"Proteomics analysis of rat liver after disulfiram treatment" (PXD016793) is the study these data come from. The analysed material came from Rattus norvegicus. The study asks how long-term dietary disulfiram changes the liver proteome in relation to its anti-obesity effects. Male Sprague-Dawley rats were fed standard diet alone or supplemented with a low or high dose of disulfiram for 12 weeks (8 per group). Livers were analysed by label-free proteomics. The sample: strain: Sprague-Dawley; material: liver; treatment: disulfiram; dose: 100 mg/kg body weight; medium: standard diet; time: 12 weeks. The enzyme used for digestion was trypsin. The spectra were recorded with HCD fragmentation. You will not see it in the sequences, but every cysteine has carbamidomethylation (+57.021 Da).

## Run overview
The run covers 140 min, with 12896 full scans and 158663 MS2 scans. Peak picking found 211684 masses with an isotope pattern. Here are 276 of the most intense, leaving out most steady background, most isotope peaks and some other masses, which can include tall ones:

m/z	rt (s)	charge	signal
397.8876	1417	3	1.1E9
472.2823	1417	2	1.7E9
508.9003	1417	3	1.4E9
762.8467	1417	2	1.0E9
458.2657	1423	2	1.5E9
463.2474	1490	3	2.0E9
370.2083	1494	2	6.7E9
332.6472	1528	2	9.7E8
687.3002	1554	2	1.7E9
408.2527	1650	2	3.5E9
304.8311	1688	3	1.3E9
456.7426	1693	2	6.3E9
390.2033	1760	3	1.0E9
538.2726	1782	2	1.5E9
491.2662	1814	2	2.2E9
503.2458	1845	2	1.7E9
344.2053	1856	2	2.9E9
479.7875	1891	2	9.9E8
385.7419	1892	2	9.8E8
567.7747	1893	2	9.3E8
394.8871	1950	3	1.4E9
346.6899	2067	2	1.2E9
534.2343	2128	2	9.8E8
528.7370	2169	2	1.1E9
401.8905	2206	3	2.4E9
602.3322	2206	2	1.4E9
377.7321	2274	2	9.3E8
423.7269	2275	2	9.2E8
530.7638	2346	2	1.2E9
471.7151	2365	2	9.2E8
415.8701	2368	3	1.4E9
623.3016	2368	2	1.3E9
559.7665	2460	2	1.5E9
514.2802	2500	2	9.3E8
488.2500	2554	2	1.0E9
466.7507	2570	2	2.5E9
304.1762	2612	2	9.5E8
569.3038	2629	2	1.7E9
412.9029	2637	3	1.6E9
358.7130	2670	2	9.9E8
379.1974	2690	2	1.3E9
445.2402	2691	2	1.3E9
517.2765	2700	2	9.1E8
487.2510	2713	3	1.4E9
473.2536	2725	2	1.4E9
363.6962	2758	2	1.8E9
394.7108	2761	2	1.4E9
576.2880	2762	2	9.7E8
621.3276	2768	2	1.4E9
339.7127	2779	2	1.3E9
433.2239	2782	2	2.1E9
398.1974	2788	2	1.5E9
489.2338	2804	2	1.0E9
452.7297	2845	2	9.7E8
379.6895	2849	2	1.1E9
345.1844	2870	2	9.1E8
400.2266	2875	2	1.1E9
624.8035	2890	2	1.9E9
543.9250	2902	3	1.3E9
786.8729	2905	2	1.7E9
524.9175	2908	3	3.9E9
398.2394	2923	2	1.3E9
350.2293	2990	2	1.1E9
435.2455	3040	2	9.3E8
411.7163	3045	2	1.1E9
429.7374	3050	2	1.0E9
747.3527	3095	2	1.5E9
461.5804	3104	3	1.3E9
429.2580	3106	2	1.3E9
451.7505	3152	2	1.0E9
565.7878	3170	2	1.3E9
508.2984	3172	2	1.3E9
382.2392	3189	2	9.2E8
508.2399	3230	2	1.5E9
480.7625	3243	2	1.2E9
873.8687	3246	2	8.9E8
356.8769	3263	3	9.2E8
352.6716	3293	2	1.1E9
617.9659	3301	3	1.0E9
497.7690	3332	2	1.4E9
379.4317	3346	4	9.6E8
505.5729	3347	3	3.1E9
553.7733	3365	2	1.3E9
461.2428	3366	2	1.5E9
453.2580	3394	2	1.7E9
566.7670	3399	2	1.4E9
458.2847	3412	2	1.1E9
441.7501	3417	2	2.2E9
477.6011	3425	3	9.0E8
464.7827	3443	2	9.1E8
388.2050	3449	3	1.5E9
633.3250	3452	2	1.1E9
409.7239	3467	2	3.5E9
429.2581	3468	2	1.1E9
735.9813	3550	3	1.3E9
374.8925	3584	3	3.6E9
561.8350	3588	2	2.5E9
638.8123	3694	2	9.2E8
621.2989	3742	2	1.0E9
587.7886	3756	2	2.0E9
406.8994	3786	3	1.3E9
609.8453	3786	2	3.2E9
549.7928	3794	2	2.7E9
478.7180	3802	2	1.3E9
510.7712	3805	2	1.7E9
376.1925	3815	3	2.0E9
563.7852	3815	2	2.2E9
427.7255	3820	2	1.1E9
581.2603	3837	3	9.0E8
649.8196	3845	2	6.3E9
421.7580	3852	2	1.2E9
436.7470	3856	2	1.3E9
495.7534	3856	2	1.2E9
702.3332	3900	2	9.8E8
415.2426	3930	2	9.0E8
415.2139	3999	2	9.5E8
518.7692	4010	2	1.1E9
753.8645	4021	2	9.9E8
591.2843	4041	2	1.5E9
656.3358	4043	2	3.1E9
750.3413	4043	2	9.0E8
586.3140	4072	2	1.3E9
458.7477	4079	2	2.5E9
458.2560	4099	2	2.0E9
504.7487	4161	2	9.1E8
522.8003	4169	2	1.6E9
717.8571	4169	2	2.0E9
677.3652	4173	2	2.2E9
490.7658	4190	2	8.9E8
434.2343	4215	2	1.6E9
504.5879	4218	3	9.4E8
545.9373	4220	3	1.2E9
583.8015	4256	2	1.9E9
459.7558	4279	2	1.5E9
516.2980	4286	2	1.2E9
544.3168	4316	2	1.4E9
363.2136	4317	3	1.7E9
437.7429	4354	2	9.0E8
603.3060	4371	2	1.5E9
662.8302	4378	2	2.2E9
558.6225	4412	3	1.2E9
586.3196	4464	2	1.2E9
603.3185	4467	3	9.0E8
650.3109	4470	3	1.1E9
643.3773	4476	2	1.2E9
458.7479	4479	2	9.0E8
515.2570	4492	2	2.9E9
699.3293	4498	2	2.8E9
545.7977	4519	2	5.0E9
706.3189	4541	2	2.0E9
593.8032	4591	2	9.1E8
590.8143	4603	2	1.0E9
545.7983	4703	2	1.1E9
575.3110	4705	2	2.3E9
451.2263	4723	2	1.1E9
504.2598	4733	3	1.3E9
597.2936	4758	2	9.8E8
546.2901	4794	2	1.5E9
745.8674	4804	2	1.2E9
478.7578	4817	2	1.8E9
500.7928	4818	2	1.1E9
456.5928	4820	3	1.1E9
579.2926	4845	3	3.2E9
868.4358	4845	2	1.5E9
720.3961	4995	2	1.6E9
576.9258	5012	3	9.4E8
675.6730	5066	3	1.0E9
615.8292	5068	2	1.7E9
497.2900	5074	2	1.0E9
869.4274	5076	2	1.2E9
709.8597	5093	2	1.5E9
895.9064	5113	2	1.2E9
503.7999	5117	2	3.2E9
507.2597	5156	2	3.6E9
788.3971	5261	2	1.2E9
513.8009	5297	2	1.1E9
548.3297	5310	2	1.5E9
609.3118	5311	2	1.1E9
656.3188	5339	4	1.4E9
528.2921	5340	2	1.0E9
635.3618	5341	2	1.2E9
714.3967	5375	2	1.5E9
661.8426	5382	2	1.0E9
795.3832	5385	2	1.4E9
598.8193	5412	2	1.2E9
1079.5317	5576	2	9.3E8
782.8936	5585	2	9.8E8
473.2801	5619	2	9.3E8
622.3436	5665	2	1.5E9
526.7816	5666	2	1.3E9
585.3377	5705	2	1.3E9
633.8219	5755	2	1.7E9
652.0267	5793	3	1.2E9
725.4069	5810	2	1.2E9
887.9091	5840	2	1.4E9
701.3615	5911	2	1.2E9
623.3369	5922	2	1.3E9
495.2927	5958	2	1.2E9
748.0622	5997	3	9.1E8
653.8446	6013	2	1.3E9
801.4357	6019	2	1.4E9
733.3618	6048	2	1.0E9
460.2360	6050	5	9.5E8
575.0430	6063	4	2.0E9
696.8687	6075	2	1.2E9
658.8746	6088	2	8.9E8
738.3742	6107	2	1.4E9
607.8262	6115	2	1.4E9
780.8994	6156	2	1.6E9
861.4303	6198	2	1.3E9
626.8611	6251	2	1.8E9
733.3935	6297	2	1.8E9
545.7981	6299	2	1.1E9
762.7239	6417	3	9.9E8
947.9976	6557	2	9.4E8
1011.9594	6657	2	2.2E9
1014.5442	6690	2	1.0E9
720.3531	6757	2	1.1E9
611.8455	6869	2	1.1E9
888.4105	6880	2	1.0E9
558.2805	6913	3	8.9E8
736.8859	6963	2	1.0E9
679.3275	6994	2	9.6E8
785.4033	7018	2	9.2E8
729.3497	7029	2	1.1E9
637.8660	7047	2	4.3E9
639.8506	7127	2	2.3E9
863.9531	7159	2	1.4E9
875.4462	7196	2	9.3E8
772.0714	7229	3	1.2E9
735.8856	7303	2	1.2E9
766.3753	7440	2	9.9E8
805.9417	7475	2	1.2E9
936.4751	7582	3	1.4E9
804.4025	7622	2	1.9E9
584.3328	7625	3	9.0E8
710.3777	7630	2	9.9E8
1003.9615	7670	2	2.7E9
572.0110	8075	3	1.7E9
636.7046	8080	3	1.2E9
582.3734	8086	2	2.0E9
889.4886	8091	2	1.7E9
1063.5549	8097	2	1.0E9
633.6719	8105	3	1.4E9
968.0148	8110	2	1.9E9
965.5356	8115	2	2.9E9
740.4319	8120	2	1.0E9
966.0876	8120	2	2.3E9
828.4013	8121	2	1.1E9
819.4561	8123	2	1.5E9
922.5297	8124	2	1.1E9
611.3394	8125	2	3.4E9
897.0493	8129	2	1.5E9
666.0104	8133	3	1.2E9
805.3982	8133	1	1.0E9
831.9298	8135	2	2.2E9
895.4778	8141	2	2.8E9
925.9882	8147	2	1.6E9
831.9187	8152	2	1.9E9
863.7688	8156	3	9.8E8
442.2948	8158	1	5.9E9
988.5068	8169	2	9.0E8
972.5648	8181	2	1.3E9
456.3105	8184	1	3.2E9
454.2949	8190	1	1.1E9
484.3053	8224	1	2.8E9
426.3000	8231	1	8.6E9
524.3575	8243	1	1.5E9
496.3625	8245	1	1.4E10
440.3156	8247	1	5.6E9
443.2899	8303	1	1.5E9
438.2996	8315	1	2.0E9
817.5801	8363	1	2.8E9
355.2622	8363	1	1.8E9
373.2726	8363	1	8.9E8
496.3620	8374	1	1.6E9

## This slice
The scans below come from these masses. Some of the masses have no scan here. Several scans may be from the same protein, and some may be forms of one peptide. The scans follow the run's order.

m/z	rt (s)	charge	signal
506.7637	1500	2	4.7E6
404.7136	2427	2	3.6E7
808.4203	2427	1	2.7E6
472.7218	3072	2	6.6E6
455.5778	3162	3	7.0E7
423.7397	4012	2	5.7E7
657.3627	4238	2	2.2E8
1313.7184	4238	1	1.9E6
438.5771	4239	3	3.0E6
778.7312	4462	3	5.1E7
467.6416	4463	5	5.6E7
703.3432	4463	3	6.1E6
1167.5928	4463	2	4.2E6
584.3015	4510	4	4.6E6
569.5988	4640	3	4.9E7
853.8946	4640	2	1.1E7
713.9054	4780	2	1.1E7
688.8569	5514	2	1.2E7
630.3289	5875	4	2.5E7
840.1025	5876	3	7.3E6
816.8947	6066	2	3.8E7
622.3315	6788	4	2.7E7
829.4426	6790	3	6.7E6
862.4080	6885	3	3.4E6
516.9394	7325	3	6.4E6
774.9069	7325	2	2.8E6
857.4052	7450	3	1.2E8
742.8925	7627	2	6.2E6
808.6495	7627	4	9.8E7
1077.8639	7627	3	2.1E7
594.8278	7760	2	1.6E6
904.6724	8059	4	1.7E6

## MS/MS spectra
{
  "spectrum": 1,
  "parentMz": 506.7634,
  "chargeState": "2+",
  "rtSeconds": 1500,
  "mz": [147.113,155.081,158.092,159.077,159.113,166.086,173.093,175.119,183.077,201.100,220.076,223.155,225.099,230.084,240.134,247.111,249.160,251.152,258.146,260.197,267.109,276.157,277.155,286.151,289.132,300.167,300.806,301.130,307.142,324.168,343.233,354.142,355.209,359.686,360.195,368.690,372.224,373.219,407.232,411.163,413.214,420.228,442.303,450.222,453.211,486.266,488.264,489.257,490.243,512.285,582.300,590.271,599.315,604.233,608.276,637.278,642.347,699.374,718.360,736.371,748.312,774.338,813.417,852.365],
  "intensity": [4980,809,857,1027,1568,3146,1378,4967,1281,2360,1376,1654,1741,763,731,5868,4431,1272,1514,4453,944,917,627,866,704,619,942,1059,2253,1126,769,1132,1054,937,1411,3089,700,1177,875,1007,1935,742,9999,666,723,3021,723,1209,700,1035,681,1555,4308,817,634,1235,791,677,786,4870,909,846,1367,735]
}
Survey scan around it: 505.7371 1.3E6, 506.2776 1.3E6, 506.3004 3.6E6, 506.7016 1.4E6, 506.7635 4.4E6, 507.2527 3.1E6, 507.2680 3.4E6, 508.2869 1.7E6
Peptide candidates:
1) LYHSVHEK (confident)
Protein: Persulfide dioxygenase ETHE1, mitochondrial (Ethe1, A6J903)
Peak identities:
- 147.113: y_1
- 249.160: a_2
- 258.146: y_2-H2O
- 276.157: y_2
- 277.155: b_2
- 324.168: int. HSV
- 359.686: y_6-H2O^2+
- 368.690: y_6^2+
- 413.214: y_3
- 450.222: y_7^2+
- 453.211: int. SVHE
- 512.285: y_4
- 582.300: b_5-H2O
- 599.315: y_5
- 718.360: y_6-H2O
- 736.371: y_6

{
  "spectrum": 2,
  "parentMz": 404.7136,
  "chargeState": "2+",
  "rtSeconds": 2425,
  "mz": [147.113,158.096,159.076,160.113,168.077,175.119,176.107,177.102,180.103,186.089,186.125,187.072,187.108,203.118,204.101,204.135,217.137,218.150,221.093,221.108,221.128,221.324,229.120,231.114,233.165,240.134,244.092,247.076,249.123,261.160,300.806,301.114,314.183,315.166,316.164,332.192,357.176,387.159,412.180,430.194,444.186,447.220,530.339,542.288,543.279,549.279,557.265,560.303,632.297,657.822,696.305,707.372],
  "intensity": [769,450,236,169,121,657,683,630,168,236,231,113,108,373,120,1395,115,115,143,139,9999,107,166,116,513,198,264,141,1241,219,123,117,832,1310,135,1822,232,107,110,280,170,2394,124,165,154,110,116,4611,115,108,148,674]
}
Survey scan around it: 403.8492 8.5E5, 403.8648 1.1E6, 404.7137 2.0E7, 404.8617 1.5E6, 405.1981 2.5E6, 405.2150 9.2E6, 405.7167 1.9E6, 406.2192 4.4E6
Peptide candidates:
1) TFIDQGK (confident)
Protein: GTP:AMP phosphotransferase AK3, mitochondrial (Ak3, A0A8I6G902)
Peak identities:
- 147.113: y_1
- 186.089: int. QG
- 186.125: y_2-H2O
- 187.108: y_2-NH3
- 204.135: y_2
- 221.128: a_2
- 229.120: int. ID
- 231.114: b_2-H2O
- 233.165: int. FI-CO
- 244.092: int. DQ
- 249.123: b_2
- 261.160: int. FI
- 301.114: int. DQG
- 314.183: y_3-H2O
- 315.166: y_3-NH3
- 332.192: y_3
- 357.176: int. IDQ
- 430.194: y_4-NH3
- 447.220: y_4
- 542.288: y_5-H2O
- 543.279: y_5-NH3
- 560.303: y_5
- 707.372: y_6

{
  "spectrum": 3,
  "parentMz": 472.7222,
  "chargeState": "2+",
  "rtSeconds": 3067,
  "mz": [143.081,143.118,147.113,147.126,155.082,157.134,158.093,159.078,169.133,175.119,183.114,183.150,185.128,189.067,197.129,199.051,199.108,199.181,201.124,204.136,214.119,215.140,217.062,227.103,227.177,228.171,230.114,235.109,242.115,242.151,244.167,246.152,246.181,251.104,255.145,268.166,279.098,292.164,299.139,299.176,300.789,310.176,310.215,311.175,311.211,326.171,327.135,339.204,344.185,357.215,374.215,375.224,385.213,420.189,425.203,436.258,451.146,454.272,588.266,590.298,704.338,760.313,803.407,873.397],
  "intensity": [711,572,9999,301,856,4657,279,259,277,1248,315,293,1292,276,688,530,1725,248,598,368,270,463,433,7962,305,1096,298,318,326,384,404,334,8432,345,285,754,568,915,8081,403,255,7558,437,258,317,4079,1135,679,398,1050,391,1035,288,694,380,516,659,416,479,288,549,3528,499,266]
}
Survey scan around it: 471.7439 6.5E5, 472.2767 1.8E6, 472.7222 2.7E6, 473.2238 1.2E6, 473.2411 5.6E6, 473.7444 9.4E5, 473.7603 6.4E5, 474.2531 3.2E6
Peptide candidates:
1) ALGDYDYK (confident)
Protein: Protein phosphatase 1B (Ppm1b, P35815)
Peak identities:
- 147.113: y_1
- 157.134: a_2
- 185.128: b_2
- 242.151: b_3
- 292.164: y_2-H2O
- 310.176: y_2
- 425.203: y_3
- 451.146: int. GDYD
- 588.266: y_4
- 760.313: y_6
- 873.397: y_7

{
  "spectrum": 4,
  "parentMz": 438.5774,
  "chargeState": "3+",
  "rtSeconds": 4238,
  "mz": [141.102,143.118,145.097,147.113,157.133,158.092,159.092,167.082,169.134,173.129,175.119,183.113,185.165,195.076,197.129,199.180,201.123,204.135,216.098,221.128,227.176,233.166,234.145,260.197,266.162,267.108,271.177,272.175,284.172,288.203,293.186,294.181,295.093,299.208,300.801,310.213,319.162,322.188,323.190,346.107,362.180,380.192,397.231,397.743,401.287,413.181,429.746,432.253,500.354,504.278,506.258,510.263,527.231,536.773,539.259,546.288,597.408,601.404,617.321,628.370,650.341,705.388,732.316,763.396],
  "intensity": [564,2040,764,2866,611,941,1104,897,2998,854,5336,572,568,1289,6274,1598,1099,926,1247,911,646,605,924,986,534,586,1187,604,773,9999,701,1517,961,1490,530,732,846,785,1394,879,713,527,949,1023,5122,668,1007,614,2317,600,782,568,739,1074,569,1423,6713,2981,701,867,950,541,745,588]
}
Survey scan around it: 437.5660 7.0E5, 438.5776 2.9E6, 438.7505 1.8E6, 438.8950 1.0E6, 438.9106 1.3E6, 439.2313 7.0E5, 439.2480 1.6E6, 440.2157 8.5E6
Peptide candidates:
1) SQQSASGAPVLLR (confident)
Protein: Persulfide dioxygenase ETHE1, mitochondrial (Ethe1, A6J903)
Peak identities:
- 158.092: y_1-NH3
- 175.119: y_1
- 216.098: b_2
- 271.177: y_2-NH3
- 288.203: y_2
- 299.208: y_5^2+
- 310.213: int. PVL
- 401.287: y_3
- 413.181: b_4-H2O
- 500.354: y_4
- 597.408: y_5

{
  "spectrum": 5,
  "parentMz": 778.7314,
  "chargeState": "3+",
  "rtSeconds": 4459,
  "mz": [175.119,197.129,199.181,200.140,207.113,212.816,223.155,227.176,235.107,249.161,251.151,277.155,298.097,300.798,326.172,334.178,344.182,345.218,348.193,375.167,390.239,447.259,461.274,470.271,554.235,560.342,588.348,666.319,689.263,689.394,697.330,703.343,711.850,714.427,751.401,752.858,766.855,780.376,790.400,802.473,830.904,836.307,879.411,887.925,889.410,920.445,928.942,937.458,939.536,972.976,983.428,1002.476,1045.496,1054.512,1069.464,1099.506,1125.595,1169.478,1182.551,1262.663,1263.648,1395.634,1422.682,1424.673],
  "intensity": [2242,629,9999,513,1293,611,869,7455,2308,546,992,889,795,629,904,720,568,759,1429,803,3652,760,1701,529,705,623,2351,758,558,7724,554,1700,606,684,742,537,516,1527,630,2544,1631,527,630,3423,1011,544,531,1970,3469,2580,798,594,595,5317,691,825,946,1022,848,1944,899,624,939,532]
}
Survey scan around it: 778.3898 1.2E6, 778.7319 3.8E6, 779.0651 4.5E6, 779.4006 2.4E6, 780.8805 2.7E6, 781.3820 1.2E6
Peptide candidates:
1) LLYAVNTHCHADHITGSGVLR (confident)
Protein: Persulfide dioxygenase ETHE1, mitochondrial (Ethe1, A6J903)
Peak identities:
- 175.119: y_1
- 199.181: a_2
- 207.113: int. YA-CO
- 223.155: int. HI-CO
- 227.176: b_2
- 235.107: int. YA
- 249.161: int. LY-CO
- 251.151: int. HI
- 277.155: int. LY
- 298.097: int. HC
- 334.178: int. YAV
- 348.193: int. LYA
- 390.239: b_3
- 447.259: int. LYAV
- 461.274: b_4
- 470.271: y_9^2+
- 560.342: b_5
- 588.348: y_6
- 689.394: y_7
- 703.343: y_13-NH3^2+
- 711.850: y_13^2+
- 766.855: b_13^2+
- 780.376: y_14^2+
- 802.473: y_8
- 830.904: y_15^2+
- 879.411: y_16-NH3^2+
- 887.925: y_16^2+
- 928.942: y_17-NH3^2+
- 937.458: y_17^2+
- 939.536: y_9
- 972.976: y_18^2+
- 1045.496: y_19-H2O^2+
- 1054.512: y_19^2+
- 1125.595: y_11
- 1262.663: y_12
- 1395.634: b_12
- 1422.682: y_13

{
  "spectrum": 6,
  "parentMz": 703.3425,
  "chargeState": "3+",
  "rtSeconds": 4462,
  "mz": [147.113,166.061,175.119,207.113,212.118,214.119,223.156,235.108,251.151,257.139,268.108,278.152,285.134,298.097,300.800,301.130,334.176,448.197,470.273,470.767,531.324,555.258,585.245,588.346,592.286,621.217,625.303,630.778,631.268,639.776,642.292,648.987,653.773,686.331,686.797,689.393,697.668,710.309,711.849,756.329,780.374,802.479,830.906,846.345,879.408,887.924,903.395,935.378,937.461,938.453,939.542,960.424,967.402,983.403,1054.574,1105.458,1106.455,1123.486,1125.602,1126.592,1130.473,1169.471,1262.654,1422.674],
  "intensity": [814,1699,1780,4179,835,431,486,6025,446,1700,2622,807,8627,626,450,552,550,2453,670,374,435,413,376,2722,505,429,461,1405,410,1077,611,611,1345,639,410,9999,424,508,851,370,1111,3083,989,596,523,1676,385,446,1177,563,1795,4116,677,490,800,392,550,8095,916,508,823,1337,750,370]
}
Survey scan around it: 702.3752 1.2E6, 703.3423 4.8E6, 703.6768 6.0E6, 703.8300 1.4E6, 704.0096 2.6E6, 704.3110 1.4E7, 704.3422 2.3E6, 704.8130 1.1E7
Relative to scan 5, this peptide measures about 226.17 Da lighter. The two peak together, so the shorter may have broken off the longer in the ion source. Recurring here: that scan's y_11, y_12, y_13, y_13^2+, y_14^2+, y_15^2+, y_16^2+ and y_17^2+. Shifted by that mass, divided by the ion's charge: scan 5's b_4 to 235.108 (b_2 here), b_5 to 334.176 (b_3 here), b_12 to 1169.471 (b_10 here), b_13^2+ to 653.773 (b_11^2+ here).
Peptide candidates:
1) YAVNTHCHADHITGSGVLR (confident)
Protein: Persulfide dioxygenase ETHE1, mitochondrial (Ethe1, A6J903)
Peak identities:
- 175.119: y_1
- 207.113: a_2
- 214.119: int. VN
- 223.156: int. HI-CO
- 235.108: b_2
- 251.151: int. HI
- 298.097: int. HC
- 334.176: b_3
- 470.273: y_9^2+
- 531.324: y_5
- 585.245: b_10^2+
- 588.346: y_6
- 592.286: y_16^3+
- 648.987: y_18^3+
- 653.773: b_11^2+
- 686.331: b_6
- 689.393: y_7
- 697.668: precursor-NH3^3+
- 710.309: b_12^2+
- 711.849: y_13^2+
- 780.374: y_14^2+
- 802.479: y_8
- 830.906: y_15^2+
- 846.345: b_7
- 879.408: y_16-NH3^2+
- 887.924: y_16^2+
- 937.461: y_17^2+
- 939.542: y_9
- 983.403: b_8
- 1054.574: y_10
- 1125.602: y_11
- 1169.471: b_10
- 1262.654: y_12
- 1422.674: y_13

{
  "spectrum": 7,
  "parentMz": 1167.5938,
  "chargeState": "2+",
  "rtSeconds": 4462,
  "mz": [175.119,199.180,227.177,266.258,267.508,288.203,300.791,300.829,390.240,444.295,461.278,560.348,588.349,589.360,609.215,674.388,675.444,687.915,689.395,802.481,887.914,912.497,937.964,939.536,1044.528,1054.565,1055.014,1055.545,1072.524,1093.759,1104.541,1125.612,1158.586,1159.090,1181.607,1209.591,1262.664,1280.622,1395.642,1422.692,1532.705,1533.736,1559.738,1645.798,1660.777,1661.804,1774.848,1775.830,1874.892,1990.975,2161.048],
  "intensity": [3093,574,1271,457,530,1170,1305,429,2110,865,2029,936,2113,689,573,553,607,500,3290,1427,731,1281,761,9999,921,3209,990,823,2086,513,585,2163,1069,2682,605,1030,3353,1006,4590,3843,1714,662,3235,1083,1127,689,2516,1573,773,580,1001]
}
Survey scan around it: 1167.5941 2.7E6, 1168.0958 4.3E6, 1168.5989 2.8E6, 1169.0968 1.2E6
Same neutral mass as scan 5, in a different charge state and at about the same time. The peaks in common include scan 5's y_6, y_7, y_8, y_9, y_11, y_12, y_13 and y_16^2+.
Peptide candidates:
1) LLYAVNTHCHADHITGSGVLR (confident)
Protein: Persulfide dioxygenase ETHE1, mitochondrial (Ethe1, A6J903)
Peak identities:
- 175.119: y_1
- 199.180: a_2
- 227.177: b_2
- 288.203: y_2
- 390.240: b_3
- 444.295: y_4
- 461.278: b_4
- 560.348: b_5
- 588.349: y_6
- 674.388: b_6
- 689.395: y_7
- 802.481: y_8
- 887.914: y_16^2+
- 912.497: b_8
- 939.536: y_9
- 1044.528: a_9
- 1054.565: y_10
- 1072.524: b_9
- 1125.612: y_11
- 1158.586: precursor-H2O^2+
- 1159.090: precursor-NH3^2+
- 1209.591: b_10
- 1262.664: y_12
- 1280.622: b_11
- 1395.642: b_12
- 1422.692: y_13
- 1532.705: b_13
- 1559.738: y_14
- 1645.798: b_14
- 1774.848: y_16

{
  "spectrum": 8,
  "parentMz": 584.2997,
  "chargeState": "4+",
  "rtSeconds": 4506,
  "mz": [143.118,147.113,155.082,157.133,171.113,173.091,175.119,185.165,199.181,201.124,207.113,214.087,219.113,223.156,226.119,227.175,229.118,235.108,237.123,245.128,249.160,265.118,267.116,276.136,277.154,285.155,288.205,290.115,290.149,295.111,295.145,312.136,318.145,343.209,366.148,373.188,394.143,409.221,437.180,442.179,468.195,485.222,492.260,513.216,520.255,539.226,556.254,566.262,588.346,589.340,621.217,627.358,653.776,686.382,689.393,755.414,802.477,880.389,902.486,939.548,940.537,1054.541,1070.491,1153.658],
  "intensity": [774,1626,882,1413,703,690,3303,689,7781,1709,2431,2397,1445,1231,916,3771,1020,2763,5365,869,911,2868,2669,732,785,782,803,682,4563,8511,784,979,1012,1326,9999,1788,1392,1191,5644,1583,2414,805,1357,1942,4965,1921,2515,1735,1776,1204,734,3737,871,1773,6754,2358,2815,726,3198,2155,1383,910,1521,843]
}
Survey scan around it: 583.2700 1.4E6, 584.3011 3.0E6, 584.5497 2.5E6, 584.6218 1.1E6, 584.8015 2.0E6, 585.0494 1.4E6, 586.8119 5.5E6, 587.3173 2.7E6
Same neutral mass as scan 5, at another charge. Recurring here: that scan's b_2, y_1, y_6, y_7 and y_8.
Peptide candidates:
1) LLYAVNTHCHADHITGSGVLR (probable)
Protein: Persulfide dioxygenase ETHE1, mitochondrial (Ethe1, A6J903)
Peak identities:
- 175.119: y_1
- 199.181: a_2
- 227.175: b_2
- 285.155: int. AVN
- 288.205: y_2
- 409.221: int. HITG
- 588.346: y_6
- 689.393: y_7
- 802.477: y_8

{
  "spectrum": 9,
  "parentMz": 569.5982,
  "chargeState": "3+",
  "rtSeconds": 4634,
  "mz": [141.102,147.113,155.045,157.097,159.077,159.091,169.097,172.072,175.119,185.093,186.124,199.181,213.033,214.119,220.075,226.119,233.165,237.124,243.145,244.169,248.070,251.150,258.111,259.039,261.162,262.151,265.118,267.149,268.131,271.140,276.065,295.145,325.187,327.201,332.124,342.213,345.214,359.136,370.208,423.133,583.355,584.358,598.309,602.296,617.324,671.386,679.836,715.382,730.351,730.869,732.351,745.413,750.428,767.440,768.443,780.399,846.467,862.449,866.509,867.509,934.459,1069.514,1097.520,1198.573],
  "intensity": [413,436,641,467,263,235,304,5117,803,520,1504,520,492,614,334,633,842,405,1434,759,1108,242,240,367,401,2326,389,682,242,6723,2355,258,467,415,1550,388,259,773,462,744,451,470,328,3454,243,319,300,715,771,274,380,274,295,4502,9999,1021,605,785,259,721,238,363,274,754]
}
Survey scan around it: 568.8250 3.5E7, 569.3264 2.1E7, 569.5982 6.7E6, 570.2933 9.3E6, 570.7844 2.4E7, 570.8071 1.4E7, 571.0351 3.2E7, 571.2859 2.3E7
Peptide candidates:
1) SCTYTYLLGDRDSR (probable)
Protein: Persulfide dioxygenase ETHE1, mitochondrial (Ethe1, A6J903)
Peak identities:
- 175.119: y_1
- 220.075: a_2
- 248.070: b_2
- 262.151: y_2
- 598.309: y_10^2+
- 679.836: y_11^2+
- 730.351: y_12^2+
Likely co-fragmented peptide: GNVVPSPLPTR [z=2] - b_2 172.072, b_3 271.140, b_4 370.208, y_5 583.355, y_7 767.440, y_8 866.509

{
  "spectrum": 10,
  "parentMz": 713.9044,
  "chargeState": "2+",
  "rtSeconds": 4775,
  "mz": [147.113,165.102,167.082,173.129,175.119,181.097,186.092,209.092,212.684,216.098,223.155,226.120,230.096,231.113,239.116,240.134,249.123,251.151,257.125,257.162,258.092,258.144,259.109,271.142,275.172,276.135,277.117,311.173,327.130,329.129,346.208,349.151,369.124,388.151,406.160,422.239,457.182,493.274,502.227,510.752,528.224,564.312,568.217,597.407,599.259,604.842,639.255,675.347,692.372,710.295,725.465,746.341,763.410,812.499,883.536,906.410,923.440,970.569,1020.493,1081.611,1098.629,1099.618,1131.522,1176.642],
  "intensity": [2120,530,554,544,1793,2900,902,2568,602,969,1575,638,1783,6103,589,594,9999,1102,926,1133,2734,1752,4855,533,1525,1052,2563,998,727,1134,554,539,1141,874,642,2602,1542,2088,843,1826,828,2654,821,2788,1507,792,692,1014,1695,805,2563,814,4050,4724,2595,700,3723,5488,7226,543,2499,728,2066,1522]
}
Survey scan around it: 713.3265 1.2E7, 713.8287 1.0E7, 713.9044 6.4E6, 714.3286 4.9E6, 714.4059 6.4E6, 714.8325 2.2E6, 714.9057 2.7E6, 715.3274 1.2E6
Peptide candidates:
1) LSQQSASGAPVLLR (confident)
Protein: Persulfide dioxygenase ETHE1, mitochondrial (Ethe1, A6J903)
Peak identities:
- 173.129: a_2
- 175.119: y_1
- 216.098: int. ASG
- 226.120: int. GAP
- 311.173: b_3-H2O
- 597.407: y_5
- 604.842: y_12-H2O^2+
- 725.465: y_7
- 812.499: y_8
- 883.536: y_9
- 970.569: y_10
- 1081.611: y_11-NH3
- 1098.629: y_11

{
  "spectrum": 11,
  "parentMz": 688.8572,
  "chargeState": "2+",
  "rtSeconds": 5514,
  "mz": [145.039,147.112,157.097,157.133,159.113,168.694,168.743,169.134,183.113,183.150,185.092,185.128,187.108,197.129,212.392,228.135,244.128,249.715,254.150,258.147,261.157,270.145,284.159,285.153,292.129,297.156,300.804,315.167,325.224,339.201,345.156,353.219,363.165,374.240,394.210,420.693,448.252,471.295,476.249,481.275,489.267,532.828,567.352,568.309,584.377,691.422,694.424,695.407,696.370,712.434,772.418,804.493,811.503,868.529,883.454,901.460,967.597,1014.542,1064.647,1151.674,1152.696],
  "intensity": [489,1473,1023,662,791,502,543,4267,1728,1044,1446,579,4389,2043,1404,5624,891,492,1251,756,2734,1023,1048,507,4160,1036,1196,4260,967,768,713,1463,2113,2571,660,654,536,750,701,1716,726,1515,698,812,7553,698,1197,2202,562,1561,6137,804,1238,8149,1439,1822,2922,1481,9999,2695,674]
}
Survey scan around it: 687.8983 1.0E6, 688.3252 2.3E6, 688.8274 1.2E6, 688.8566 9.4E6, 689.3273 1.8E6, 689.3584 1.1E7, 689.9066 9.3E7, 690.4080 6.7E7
Peptide candidates:
1) SGFALEPSVENVK (confident)
Protein: Protein phosphatase 1B (Ppm1b, P35815)
Peak identities:
- 147.112: y_1
- 292.129: b_3
- 345.156: b_4-H2O
- 363.165: b_4
- 448.252: a_5
- 476.249: b_5
- 489.267: y_4
- 772.418: y_7
- 883.454: y_8-H2O
- 901.460: y_8
- 1014.542: y_9

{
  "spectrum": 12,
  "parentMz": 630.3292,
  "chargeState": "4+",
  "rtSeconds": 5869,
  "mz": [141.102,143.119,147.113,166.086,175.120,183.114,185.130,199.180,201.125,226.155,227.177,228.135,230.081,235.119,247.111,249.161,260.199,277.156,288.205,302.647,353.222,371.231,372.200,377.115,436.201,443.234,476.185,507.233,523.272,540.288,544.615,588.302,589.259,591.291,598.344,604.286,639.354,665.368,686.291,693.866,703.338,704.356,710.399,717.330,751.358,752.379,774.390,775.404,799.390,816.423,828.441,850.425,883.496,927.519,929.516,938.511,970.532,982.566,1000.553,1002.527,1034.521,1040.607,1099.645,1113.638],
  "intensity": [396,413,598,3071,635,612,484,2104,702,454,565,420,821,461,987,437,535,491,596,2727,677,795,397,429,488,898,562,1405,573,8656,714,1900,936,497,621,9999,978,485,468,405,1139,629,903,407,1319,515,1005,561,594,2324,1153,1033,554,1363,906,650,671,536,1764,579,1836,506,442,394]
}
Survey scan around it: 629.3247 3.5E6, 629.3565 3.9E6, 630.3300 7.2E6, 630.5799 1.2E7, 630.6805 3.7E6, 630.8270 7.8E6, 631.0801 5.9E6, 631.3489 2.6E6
Peptide candidates:
1) VM[Oxidation]DNLNLPKPHQIDIAVPANM[Oxidation]R (probable)
Protein: Persulfide dioxygenase ETHE1, mitochondrial (Ethe1, A6J903)
Peak identities:
- 175.120: y_1
- 183.114: b_2-CH4SO
- 247.111: b_2
- 302.647: y_5^2+
- 372.200: y_3-CH4SO
- 377.115: int. M[Oxidation]DN
- 436.201: y_3
- 443.234: y_4-CH4SO
- 476.185: b_4
- 507.233: y_4
- 540.288: y_5-CH4SO
- 544.615: b_14^3+
- 589.259: b_5
- 591.291: int. PHQID
- 604.286: y_5
- 639.354: y_6-CH4SO
- 686.291: b_6-NH3
- 774.390: y_7
- 816.423: b_14^2+
- 938.511: y_9-CH4SO

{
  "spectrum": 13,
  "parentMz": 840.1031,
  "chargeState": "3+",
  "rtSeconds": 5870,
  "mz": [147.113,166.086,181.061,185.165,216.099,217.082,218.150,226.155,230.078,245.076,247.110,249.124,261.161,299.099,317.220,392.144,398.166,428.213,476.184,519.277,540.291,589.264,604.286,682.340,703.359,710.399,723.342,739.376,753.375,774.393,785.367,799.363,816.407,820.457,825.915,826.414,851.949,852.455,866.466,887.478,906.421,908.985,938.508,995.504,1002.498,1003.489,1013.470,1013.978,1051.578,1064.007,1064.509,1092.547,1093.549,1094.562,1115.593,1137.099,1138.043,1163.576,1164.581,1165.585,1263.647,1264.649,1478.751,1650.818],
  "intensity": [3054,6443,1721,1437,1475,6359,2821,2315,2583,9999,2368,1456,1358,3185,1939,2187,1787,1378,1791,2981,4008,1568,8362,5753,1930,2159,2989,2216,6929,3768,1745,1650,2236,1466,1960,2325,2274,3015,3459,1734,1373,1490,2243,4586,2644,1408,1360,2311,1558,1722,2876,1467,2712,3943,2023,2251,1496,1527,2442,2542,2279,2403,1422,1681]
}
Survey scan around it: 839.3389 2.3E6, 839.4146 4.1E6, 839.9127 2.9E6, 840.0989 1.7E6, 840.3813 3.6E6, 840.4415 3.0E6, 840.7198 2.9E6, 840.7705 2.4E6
The same neutral mass as scan 12, in a different charge state and at about the same time. Recurring here: that scan's b_2, b_4, b_5, y_5 and y_7.
Peptide candidates:
1) VM[Oxidation]DNLNLPKPHQIDIAVPANM[Oxidation]R (confident)
Protein: Persulfide dioxygenase ETHE1, mitochondrial (Ethe1, A6J903)
Peak identities:
- 247.110: b_2
- 476.184: b_4
- 540.291: y_5-CH4SO
- 589.264: b_5
- 604.286: y_5
- 682.340: y_12-NH3^2+
- 703.359: y_6
- 739.376: y_13^2+
- 774.393: y_7
- 799.363: b_7-NH3
- 816.407: b_7
- 851.949: y_15^2+
- 852.455: y_15^2+ 13C
- 887.478: y_8
- 938.508: y_9-CH4SO
- 1002.498: y_9
- 1115.593: y_10
- 1163.576: b_21-H2O^2+

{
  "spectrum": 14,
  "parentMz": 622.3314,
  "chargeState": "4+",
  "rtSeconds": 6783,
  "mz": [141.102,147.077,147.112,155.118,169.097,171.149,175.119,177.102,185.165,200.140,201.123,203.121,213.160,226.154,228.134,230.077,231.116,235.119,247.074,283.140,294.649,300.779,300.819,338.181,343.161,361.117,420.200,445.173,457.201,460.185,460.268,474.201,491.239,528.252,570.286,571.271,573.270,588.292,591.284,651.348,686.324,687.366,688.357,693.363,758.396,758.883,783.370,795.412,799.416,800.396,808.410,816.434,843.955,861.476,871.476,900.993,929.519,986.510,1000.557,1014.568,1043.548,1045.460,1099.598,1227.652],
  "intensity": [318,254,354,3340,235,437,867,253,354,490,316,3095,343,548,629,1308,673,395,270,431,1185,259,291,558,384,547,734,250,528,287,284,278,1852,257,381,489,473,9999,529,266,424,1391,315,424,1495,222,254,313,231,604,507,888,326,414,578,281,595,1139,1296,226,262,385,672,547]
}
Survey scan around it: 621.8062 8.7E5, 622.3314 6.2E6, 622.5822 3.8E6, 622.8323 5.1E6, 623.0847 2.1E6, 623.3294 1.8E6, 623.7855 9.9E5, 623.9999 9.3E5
Peptide candidates:
1) VMDNLNLPKPHQIDIAVPANMR (confident)
Protein: Persulfide dioxygenase ETHE1, mitochondrial (Ethe1, A6J903)
Peak identities:
- 141.102: int. PA-CO
- 169.097: int. PA
- 175.119: y_1
- 200.140: int. NL-CO
- 203.121: a_2
- 226.154: int. PK
- 228.134: int. NL
- 230.077: int. DN
- 231.116: b_2
- 235.119: int. PH
- 247.074: int. MD
- 283.140: int. PAN
- 294.649: y_5^2+
- 343.161: int. DNL
- 361.117: int. MDN
- 420.200: y_3
- 457.201: int. DNLN
- 460.185: b_4
- 460.268: int. PKPH
- 474.201: int. MDNL
- 491.239: y_4
- 571.271: y_5-NH3
- 573.270: b_5
- 588.292: y_5
- 591.284: int. PHQID
- 687.366: y_6
- 758.396: y_7
- 783.370: b_7-NH3
- 799.416: b_14-H2O^2+
- 800.396: b_7
- 808.410: b_14^2+
- 843.955: y_15^2+
- 871.476: y_8
- 986.510: y_9
- 1099.598: y_10
- 1227.652: y_11

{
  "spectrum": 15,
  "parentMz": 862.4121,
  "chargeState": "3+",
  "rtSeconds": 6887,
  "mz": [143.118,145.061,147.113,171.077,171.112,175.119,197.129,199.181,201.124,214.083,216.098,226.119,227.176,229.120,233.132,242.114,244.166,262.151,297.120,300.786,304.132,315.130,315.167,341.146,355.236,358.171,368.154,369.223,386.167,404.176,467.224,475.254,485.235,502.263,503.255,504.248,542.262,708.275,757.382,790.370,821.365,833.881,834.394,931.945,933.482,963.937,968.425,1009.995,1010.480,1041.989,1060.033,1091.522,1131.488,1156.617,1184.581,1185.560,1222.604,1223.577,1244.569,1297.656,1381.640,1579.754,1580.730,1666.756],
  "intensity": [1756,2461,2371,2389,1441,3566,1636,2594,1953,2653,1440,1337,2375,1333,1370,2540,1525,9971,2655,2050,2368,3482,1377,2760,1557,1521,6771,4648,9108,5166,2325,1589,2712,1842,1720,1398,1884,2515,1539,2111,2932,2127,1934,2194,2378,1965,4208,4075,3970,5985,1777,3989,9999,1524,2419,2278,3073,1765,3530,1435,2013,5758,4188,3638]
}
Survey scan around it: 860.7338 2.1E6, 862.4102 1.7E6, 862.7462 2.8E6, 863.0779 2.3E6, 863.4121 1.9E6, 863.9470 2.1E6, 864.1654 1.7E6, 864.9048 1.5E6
Peptide candidates:
1) SGSTAVGVM[Oxidation]ISPTHIYFINCGDSR (confident)
Protein: Protein phosphatase 1B (Ppm1b, P35815)
Peak identities:
- 143.118: int. AV-CO
- 145.061: b_2
- 171.112: int. AV
- 175.119: y_1
- 201.124: int. IS
- 214.083: b_3-H2O
- 262.151: y_2
- 304.132: int. GVM[Oxidation]
- 315.130: b_4-H2O
- 386.167: b_5-H2O
- 404.176: b_5
- 475.254: a_6
- 485.235: b_6-H2O
- 503.255: b_6
- 542.262: b_7-H2O
- 708.275: y_6
- 790.370: y_13^2+
- 821.365: y_7
- 833.881: y_14^2+
- 931.945: y_16-CH4SO^2+
- 963.937: y_16^2+
- 968.425: y_8
- 1009.995: y_18-CH4SO^2+
- 1041.989: y_18^2+
- 1091.522: y_19^2+
- 1131.488: y_9
- 1244.569: y_10
- 1381.640: y_11
- 1579.754: y_13
- 1666.756: y_14

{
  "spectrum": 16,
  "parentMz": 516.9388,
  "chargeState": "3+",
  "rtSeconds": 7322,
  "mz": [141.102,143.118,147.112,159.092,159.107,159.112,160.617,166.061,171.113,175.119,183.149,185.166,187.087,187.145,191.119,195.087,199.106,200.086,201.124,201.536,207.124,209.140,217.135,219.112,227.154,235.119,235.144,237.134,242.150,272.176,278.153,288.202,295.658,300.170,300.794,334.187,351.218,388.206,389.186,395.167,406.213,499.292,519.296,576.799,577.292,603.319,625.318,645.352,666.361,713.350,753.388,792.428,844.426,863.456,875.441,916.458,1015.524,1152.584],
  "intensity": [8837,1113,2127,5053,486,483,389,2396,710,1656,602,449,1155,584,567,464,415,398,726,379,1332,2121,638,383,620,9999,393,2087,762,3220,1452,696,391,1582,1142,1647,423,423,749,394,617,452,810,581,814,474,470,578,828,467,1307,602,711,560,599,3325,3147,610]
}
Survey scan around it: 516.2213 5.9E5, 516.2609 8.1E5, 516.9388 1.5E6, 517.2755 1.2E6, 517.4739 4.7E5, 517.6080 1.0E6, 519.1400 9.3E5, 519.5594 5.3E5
Peptide candidates:
1) IWPHVYSFLQMK (confident)
Protein: GTP:AMP phosphotransferase AK3, mitochondrial (Ak3, A0A8I6G902)
Peak identities:
- 147.112: y_1
- 159.092: imm. W
- 272.176: a_2
- 278.153: y_2
- 300.170: b_2
- 334.187: int. PHV
- 389.186: y_3-NH3
- 406.213: y_3
- 519.296: y_4
- 576.799: y_9^2+
- 625.318: y_10^2+
- 666.361: y_5
- 753.388: y_6
- 916.458: y_7
- 1015.524: y_8
- 1152.584: y_9

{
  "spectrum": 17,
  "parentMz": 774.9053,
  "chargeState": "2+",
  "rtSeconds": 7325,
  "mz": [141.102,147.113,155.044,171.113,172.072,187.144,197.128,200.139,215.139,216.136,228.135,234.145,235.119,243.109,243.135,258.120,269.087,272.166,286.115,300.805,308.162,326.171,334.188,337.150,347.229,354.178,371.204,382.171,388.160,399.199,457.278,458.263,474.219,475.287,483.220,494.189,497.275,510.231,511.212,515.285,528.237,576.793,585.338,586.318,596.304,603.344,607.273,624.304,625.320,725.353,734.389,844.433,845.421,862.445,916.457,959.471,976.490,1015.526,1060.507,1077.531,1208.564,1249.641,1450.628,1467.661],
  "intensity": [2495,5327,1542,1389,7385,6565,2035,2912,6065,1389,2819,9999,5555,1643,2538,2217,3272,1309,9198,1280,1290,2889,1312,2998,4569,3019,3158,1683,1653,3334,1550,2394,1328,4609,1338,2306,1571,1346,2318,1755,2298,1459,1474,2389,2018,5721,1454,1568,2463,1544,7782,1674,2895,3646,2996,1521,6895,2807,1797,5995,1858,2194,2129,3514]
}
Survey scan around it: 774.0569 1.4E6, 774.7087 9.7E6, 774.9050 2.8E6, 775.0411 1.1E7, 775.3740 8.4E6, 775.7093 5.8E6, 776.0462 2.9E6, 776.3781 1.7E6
The same neutral mass as scan 16, at another charge and at about the same time. Shared peaks include scan 16's y_1, y_7, y_8, y_9^2+ and y_10^2+.
Peptide candidates:
1) IWPHVYSFLQMK (probable)
Protein: GTP:AMP phosphotransferase AK3, mitochondrial (Ak3, A0A8I6G902)
Peak identities:
- 147.113: y_1
- 576.793: y_9^2+
- 625.320: y_10^2+
- 916.457: y_7
- 1015.526: y_8
- 1249.641: y_10

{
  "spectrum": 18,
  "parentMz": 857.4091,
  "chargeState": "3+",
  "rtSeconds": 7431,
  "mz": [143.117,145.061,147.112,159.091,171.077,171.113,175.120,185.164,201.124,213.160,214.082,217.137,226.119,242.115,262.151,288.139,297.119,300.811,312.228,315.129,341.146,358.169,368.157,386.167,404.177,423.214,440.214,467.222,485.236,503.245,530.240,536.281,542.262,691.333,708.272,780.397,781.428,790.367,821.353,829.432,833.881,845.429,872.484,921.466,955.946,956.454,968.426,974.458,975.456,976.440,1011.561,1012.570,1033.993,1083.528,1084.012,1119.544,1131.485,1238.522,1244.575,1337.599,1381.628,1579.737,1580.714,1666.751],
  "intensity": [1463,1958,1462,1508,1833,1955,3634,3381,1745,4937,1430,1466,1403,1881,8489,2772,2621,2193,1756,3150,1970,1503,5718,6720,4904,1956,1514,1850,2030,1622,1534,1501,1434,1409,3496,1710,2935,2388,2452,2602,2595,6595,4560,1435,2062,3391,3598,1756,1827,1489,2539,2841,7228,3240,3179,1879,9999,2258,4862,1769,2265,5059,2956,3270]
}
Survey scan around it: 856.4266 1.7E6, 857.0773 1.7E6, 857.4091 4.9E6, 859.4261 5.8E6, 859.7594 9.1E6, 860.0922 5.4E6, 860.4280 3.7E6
Peptide candidates:
1) SGSTAVGVMISPTHIYFINCGDSR via the M+1 peak (confident)
Protein: Protein phosphatase 1B (Ppm1b, P35815)
Peak identities:
- 143.117: int. AV-CO
- 145.061: b_2
- 171.113: int. AV
- 175.120: y_1
- 201.124: int. IS
- 214.082: b_3-H2O
- 262.151: y_2
- 288.139: int. GVM
- 315.129: b_4-H2O
- 386.167: b_5-H2O
- 404.177: b_5
- 485.236: b_6-H2O
- 503.245: b_6
- 542.262: b_7-H2O
- 708.272: y_6
- 790.367: b_9
- 821.353: y_7
- 833.881: y_14^2+
- 955.946: y_16^2+
- 956.454: y_16^2+ 13C
- 968.426: y_8
- 1033.993: y_18^2+
- 1083.528: y_19^2+
- 1131.485: y_9
- 1244.575: y_10
- 1381.628: y_11
- 1579.737: y_13
- 1666.751: y_14

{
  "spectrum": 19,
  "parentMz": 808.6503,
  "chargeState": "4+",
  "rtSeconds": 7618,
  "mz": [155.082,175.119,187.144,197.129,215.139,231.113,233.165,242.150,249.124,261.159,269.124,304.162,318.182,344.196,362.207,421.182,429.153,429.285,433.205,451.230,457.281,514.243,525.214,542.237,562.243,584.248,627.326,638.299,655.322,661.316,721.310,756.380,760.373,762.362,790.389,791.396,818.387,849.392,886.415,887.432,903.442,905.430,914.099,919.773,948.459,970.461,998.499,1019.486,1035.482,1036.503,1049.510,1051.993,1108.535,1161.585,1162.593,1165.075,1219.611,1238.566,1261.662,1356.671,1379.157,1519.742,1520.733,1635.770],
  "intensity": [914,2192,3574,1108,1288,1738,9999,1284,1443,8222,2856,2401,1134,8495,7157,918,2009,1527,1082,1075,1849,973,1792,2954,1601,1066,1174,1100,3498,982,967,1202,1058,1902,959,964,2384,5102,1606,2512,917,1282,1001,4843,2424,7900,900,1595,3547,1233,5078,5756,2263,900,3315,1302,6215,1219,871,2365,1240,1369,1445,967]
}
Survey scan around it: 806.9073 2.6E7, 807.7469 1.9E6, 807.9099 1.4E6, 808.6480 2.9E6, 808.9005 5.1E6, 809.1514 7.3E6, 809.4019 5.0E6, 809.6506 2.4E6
Peptide candidates:
1) IFTLPGNCLIYPAHDYHGLTVSTVEEER (confident)
Protein: Persulfide dioxygenase ETHE1, mitochondrial (Ethe1, A6J903)
Peak identities:
- 155.082: int. PG
- 175.119: y_1
- 187.144: int. TL-CO
- 197.129: int. TL-H2O
- 215.139: int. TL
- 231.113: int. FT-H2O
- 233.165: a_2
- 249.124: int. FT
- 261.159: b_2
- 269.124: int. PGN
- 304.162: y_2
- 344.196: b_3-H2O
- 362.207: b_3
- 421.182: int. PAHD
- 429.153: int. PGNC
- 433.205: y_3
- 457.281: b_4-H2O
- 542.237: int. PGNCL
- 562.243: y_4
- 584.248: int. PAHDY
- 655.322: int. PGNCLI
- 661.316: y_5
- 760.373: y_13^2+
- 762.362: y_6
- 849.392: y_7
- 886.415: y_15^2+
- 903.442: b_8
- 919.773: y_24^3+
- 948.459: y_8
- 970.461: y_17^2+
- 1049.510: y_9
- 1051.993: y_18^2+
- 1108.535: y_19^2+
- 1162.593: y_10
- 1165.075: y_20^2+
- 1219.611: y_11
- 1356.671: y_12
- 1379.157: y_24^2+
- 1519.742: y_13
- 1520.733: b_27-NH3^2+

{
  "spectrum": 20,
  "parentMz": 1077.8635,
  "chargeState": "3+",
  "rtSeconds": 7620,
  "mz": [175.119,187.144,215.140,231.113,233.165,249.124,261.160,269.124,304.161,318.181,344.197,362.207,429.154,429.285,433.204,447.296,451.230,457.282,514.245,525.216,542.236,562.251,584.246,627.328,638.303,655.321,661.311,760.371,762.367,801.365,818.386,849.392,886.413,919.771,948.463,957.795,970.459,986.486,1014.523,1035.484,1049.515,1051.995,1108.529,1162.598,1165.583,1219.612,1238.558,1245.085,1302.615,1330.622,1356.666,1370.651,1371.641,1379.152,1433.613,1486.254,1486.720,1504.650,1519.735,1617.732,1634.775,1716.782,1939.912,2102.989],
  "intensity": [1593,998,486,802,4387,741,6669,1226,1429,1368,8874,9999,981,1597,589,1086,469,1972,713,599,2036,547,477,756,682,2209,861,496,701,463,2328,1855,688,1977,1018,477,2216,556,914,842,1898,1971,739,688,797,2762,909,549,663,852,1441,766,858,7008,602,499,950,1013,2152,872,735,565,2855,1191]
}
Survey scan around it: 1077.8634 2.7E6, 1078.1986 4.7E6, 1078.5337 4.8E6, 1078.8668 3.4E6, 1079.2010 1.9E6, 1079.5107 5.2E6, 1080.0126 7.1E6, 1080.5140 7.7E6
Same neutral mass as scan 19, at another charge and at about the same time. Shared peaks include that scan's y_12, y_13, y_13^2+, y_15^2+, y_17^2+, y_18^2+, y_19^2+ and y_24^2+.
Peptide candidates:
1) IFTLPGNCLIYPAHDYHGLTVSTVEEER (confident)
Protein: Persulfide dioxygenase ETHE1, mitochondrial (Ethe1, A6J903)
Peak identities:
- 175.119: y_1
- 187.144: int. TL-CO
- 215.140: int. TL
- 231.113: int. FT-H2O
- 233.165: a_2
- 249.124: int. FT
- 261.160: b_2
- 269.124: int. PGN
- 304.161: y_2
- 344.197: b_3-H2O
- 362.207: b_3
- 429.154: int. PGNC
- 433.204: y_3
- 457.282: b_4-H2O
- 542.236: int. PGNCL
- 562.251: y_4
- 584.246: int. PAHDY
- 655.321: int. PGNCLI
- 661.311: y_5
- 760.371: y_13^2+
- 762.367: y_6
- 849.392: y_7
- 886.413: y_15^2+
- 948.463: y_8
- 970.459: y_17^2+
- 1035.484: b_18^2+
- 1049.515: y_9
- 1051.995: y_18^2+
- 1108.529: y_19^2+
- 1162.598: y_10
- 1219.612: y_11
- 1245.085: y_21^2+
- 1330.622: y_23^2+
- 1356.666: y_12
- 1370.651: y_24-NH3^2+
- 1379.152: y_24^2+
- 1519.735: y_13
- 1617.732: y_14-NH3
- 1634.775: y_14
- 1939.912: y_17
- 2102.989: y_18

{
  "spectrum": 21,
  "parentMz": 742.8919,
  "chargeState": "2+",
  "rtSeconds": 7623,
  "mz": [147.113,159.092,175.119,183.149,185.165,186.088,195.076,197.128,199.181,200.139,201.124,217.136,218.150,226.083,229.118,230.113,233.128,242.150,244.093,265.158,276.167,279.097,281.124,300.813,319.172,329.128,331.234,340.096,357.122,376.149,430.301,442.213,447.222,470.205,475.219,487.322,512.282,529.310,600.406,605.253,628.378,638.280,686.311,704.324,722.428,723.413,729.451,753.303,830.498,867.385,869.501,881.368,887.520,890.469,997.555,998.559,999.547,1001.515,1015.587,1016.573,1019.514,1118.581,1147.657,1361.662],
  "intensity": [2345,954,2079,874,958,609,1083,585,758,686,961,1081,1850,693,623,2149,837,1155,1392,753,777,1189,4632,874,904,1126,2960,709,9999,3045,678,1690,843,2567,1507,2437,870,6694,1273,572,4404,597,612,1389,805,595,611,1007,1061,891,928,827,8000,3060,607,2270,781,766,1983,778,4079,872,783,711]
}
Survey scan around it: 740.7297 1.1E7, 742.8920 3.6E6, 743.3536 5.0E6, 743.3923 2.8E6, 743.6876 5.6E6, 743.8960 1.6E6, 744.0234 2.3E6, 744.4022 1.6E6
Peptide candidates:
1) [Gln->pyro-Glu]-QNMLQGTEIGVLAK (confident)
Protein: GTP:AMP phosphotransferase AK3, mitochondrial (Ak3, A0A8I6G902)
Peak identities:
- 147.113: y_1
- 186.088: int. QG
- 200.139: y_2-H2O
- 201.124: y_2-NH3
- 218.150: y_2
- 226.083: b_2
- 242.150: int. LQ
- 329.128: a_3
- 331.234: y_3
- 340.096: b_3-NH3
- 357.122: b_3
- 430.301: y_4
- 442.213: a_4
- 470.205: b_4
- 487.322: y_5
- 600.406: y_6
- 729.451: y_7
- 830.498: y_8
- 869.501: y_9-H2O
- 887.520: y_9
- 998.559: y_10-NH3
- 1015.587: y_10
Likely co-fragmented peptide: TQPYDVYDQVEFDVPIGSR [z=3] - y_1 175.119, b_2 230.113, y_3 319.172, y_5 529.310, b_5 605.253, y_6 628.378, b_6 704.324, b_7 867.385, y_8 890.469, y_9 1019.514, y_10 1118.581, y_12 1361.662

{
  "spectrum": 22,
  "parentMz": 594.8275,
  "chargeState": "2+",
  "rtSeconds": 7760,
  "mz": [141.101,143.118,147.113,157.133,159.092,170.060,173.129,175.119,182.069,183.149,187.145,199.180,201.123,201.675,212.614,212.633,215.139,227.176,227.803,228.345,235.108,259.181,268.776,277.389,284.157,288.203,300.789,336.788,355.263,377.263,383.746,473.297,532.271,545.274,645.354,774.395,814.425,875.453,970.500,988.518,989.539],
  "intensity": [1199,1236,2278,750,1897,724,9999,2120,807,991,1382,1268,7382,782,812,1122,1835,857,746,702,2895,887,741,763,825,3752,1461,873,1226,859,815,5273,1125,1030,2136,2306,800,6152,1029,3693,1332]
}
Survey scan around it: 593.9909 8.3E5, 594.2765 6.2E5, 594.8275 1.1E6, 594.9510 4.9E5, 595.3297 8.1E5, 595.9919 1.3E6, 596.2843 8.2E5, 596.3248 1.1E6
Peptide candidates:
1) SLLTEIEDLR (confident)
Protein: A-kinase anchoring protein 9 (Akap9, A0A0G2K548)
Peak identities:
- 173.129: a_2
- 175.119: y_1
- 187.145: int. LT-CO
- 199.180: int. LL-CO
- 201.123: b_2
- 215.139: int. LT
- 227.176: int. LL
- 288.203: y_2
- 532.271: y_4
- 645.354: y_5
- 774.395: y_6
- 875.453: y_7
- 988.518: y_8

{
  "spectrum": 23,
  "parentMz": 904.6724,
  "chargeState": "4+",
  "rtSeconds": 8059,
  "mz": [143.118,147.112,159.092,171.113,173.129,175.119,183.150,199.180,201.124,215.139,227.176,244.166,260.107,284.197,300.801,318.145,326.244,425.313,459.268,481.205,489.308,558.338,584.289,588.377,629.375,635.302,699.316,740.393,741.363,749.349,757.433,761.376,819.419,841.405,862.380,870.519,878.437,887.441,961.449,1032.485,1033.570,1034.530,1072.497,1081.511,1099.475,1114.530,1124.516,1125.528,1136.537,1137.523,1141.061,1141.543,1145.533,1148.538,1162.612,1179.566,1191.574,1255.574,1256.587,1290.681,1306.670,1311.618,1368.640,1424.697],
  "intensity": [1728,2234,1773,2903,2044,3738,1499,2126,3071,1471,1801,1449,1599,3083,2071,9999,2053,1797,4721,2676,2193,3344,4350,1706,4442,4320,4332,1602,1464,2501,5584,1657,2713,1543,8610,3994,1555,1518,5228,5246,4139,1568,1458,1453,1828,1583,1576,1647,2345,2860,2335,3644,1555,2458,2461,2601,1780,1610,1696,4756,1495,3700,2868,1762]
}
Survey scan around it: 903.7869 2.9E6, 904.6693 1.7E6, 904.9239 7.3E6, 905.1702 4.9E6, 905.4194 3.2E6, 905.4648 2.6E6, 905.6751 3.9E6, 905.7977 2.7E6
Peptide candidates:
1) VEM[Oxidation]EDAHTAVVGIPHGLEDWSFFAVYDGHAGSR (probable)
Protein: Protein phosphatase 1B (Ppm1b, P35815)
Peak identities:
- 159.092: imm. W
- 175.119: y_1
- 201.124: a_2
- 584.289: y_6
- 699.316: y_7
- 862.380: y_8
- 961.449: y_9
- 1032.485: y_10
- 1099.475: b_10
- 1124.516: y_20^2+
- 1136.537: b_21-H2O^2+
- 1145.533: b_21^2+
- 1179.566: y_11
- 1255.574: b_12
- 1256.587: b_12 13C
- 1368.640: b_13

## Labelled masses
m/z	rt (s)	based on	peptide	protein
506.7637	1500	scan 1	LYHSVHEK	Ethe1
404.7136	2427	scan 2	TFIDQGK	Ak3
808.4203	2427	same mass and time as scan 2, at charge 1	TFIDQGK	Ak3
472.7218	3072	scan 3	ALGDYDYK	Ppm1b
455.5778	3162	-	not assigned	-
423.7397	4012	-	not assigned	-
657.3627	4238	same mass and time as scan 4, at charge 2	SQQSASGAPVLLR	Ethe1
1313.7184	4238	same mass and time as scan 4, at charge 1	SQQSASGAPVLLR	Ethe1
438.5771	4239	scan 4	SQQSASGAPVLLR	Ethe1
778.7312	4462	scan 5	LLYAVNTHCHADHITGSGVLR	Ethe1
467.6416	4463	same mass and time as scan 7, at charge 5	LLYAVNTHCHADHITGSGVLR	Ethe1
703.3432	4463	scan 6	YAVNTHCHADHITGSGVLR	Ethe1
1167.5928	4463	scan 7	LLYAVNTHCHADHITGSGVLR	Ethe1
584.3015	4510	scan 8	LLYAVNTHCHADHITGSGVLR	Ethe1
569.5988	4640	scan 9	SCTYTYLLGDRDSR	Ethe1
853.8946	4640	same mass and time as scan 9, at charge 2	SCTYTYLLGDRDSR	Ethe1
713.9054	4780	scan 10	LSQQSASGAPVLLR	Ethe1
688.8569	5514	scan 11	SGFALEPSVENVK	Ppm1b
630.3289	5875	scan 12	VM[Oxidation]DNLNLPKPHQIDIAVPANM[Oxidation]R	Ethe1
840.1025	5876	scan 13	VM[Oxidation]DNLNLPKPHQIDIAVPANM[Oxidation]R	Ethe1
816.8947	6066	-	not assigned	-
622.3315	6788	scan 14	VMDNLNLPKPHQIDIAVPANMR	Ethe1
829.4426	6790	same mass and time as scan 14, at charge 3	VMDNLNLPKPHQIDIAVPANMR	Ethe1
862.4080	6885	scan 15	SGSTAVGVM[Oxidation]ISPTHIYFINCGDSR	Ppm1b
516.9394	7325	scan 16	IWPHVYSFLQMK	Ak3
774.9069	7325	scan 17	IWPHVYSFLQMK	Ak3
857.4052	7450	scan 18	SGSTAVGVMISPTHIYFINCGDSR via the M+1 peak	Ppm1b
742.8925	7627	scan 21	[Gln->pyro-Glu]-QNMLQGTEIGVLAK	Ak3
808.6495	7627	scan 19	IFTLPGNCLIYPAHDYHGLTVSTVEEER	Ethe1
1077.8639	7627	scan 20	IFTLPGNCLIYPAHDYHGLTVSTVEEER	Ethe1
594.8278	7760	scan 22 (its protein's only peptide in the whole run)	SLLTEIEDLR	Akap9 (rests on one peptide)
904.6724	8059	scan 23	VEM[Oxidation]EDAHTAVVGIPHGLEDWSFFAVYDGHAGSR	Ppm1b

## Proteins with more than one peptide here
- Scans 1, 4, 5, 6, 7, 8, 9, 10, 12, 13, 14, 19 and 20: 8 peptides of Persulfide dioxygenase ETHE1, mitochondrial (Ethe1, A6J903). These scans cover residues 13-26, 33-46, 72-92, 174-209 and 225-246 of its 254 residues.
- Scans 2, 16, 17 and 21: 3 peptides of GTP:AMP phosphotransferase AK3, mitochondrial (Ak3, A0A8I6G902). These scans cover residues 44-64 and 204-215 of its 227 residues.
- Scans 3, 11, 15, 18 and 23: 4 peptides of Protein phosphatase 1B (Ppm1b, P35815). These scans cover residues 34-66, 91-103, 130-153 and 201-208 of its 390 residues.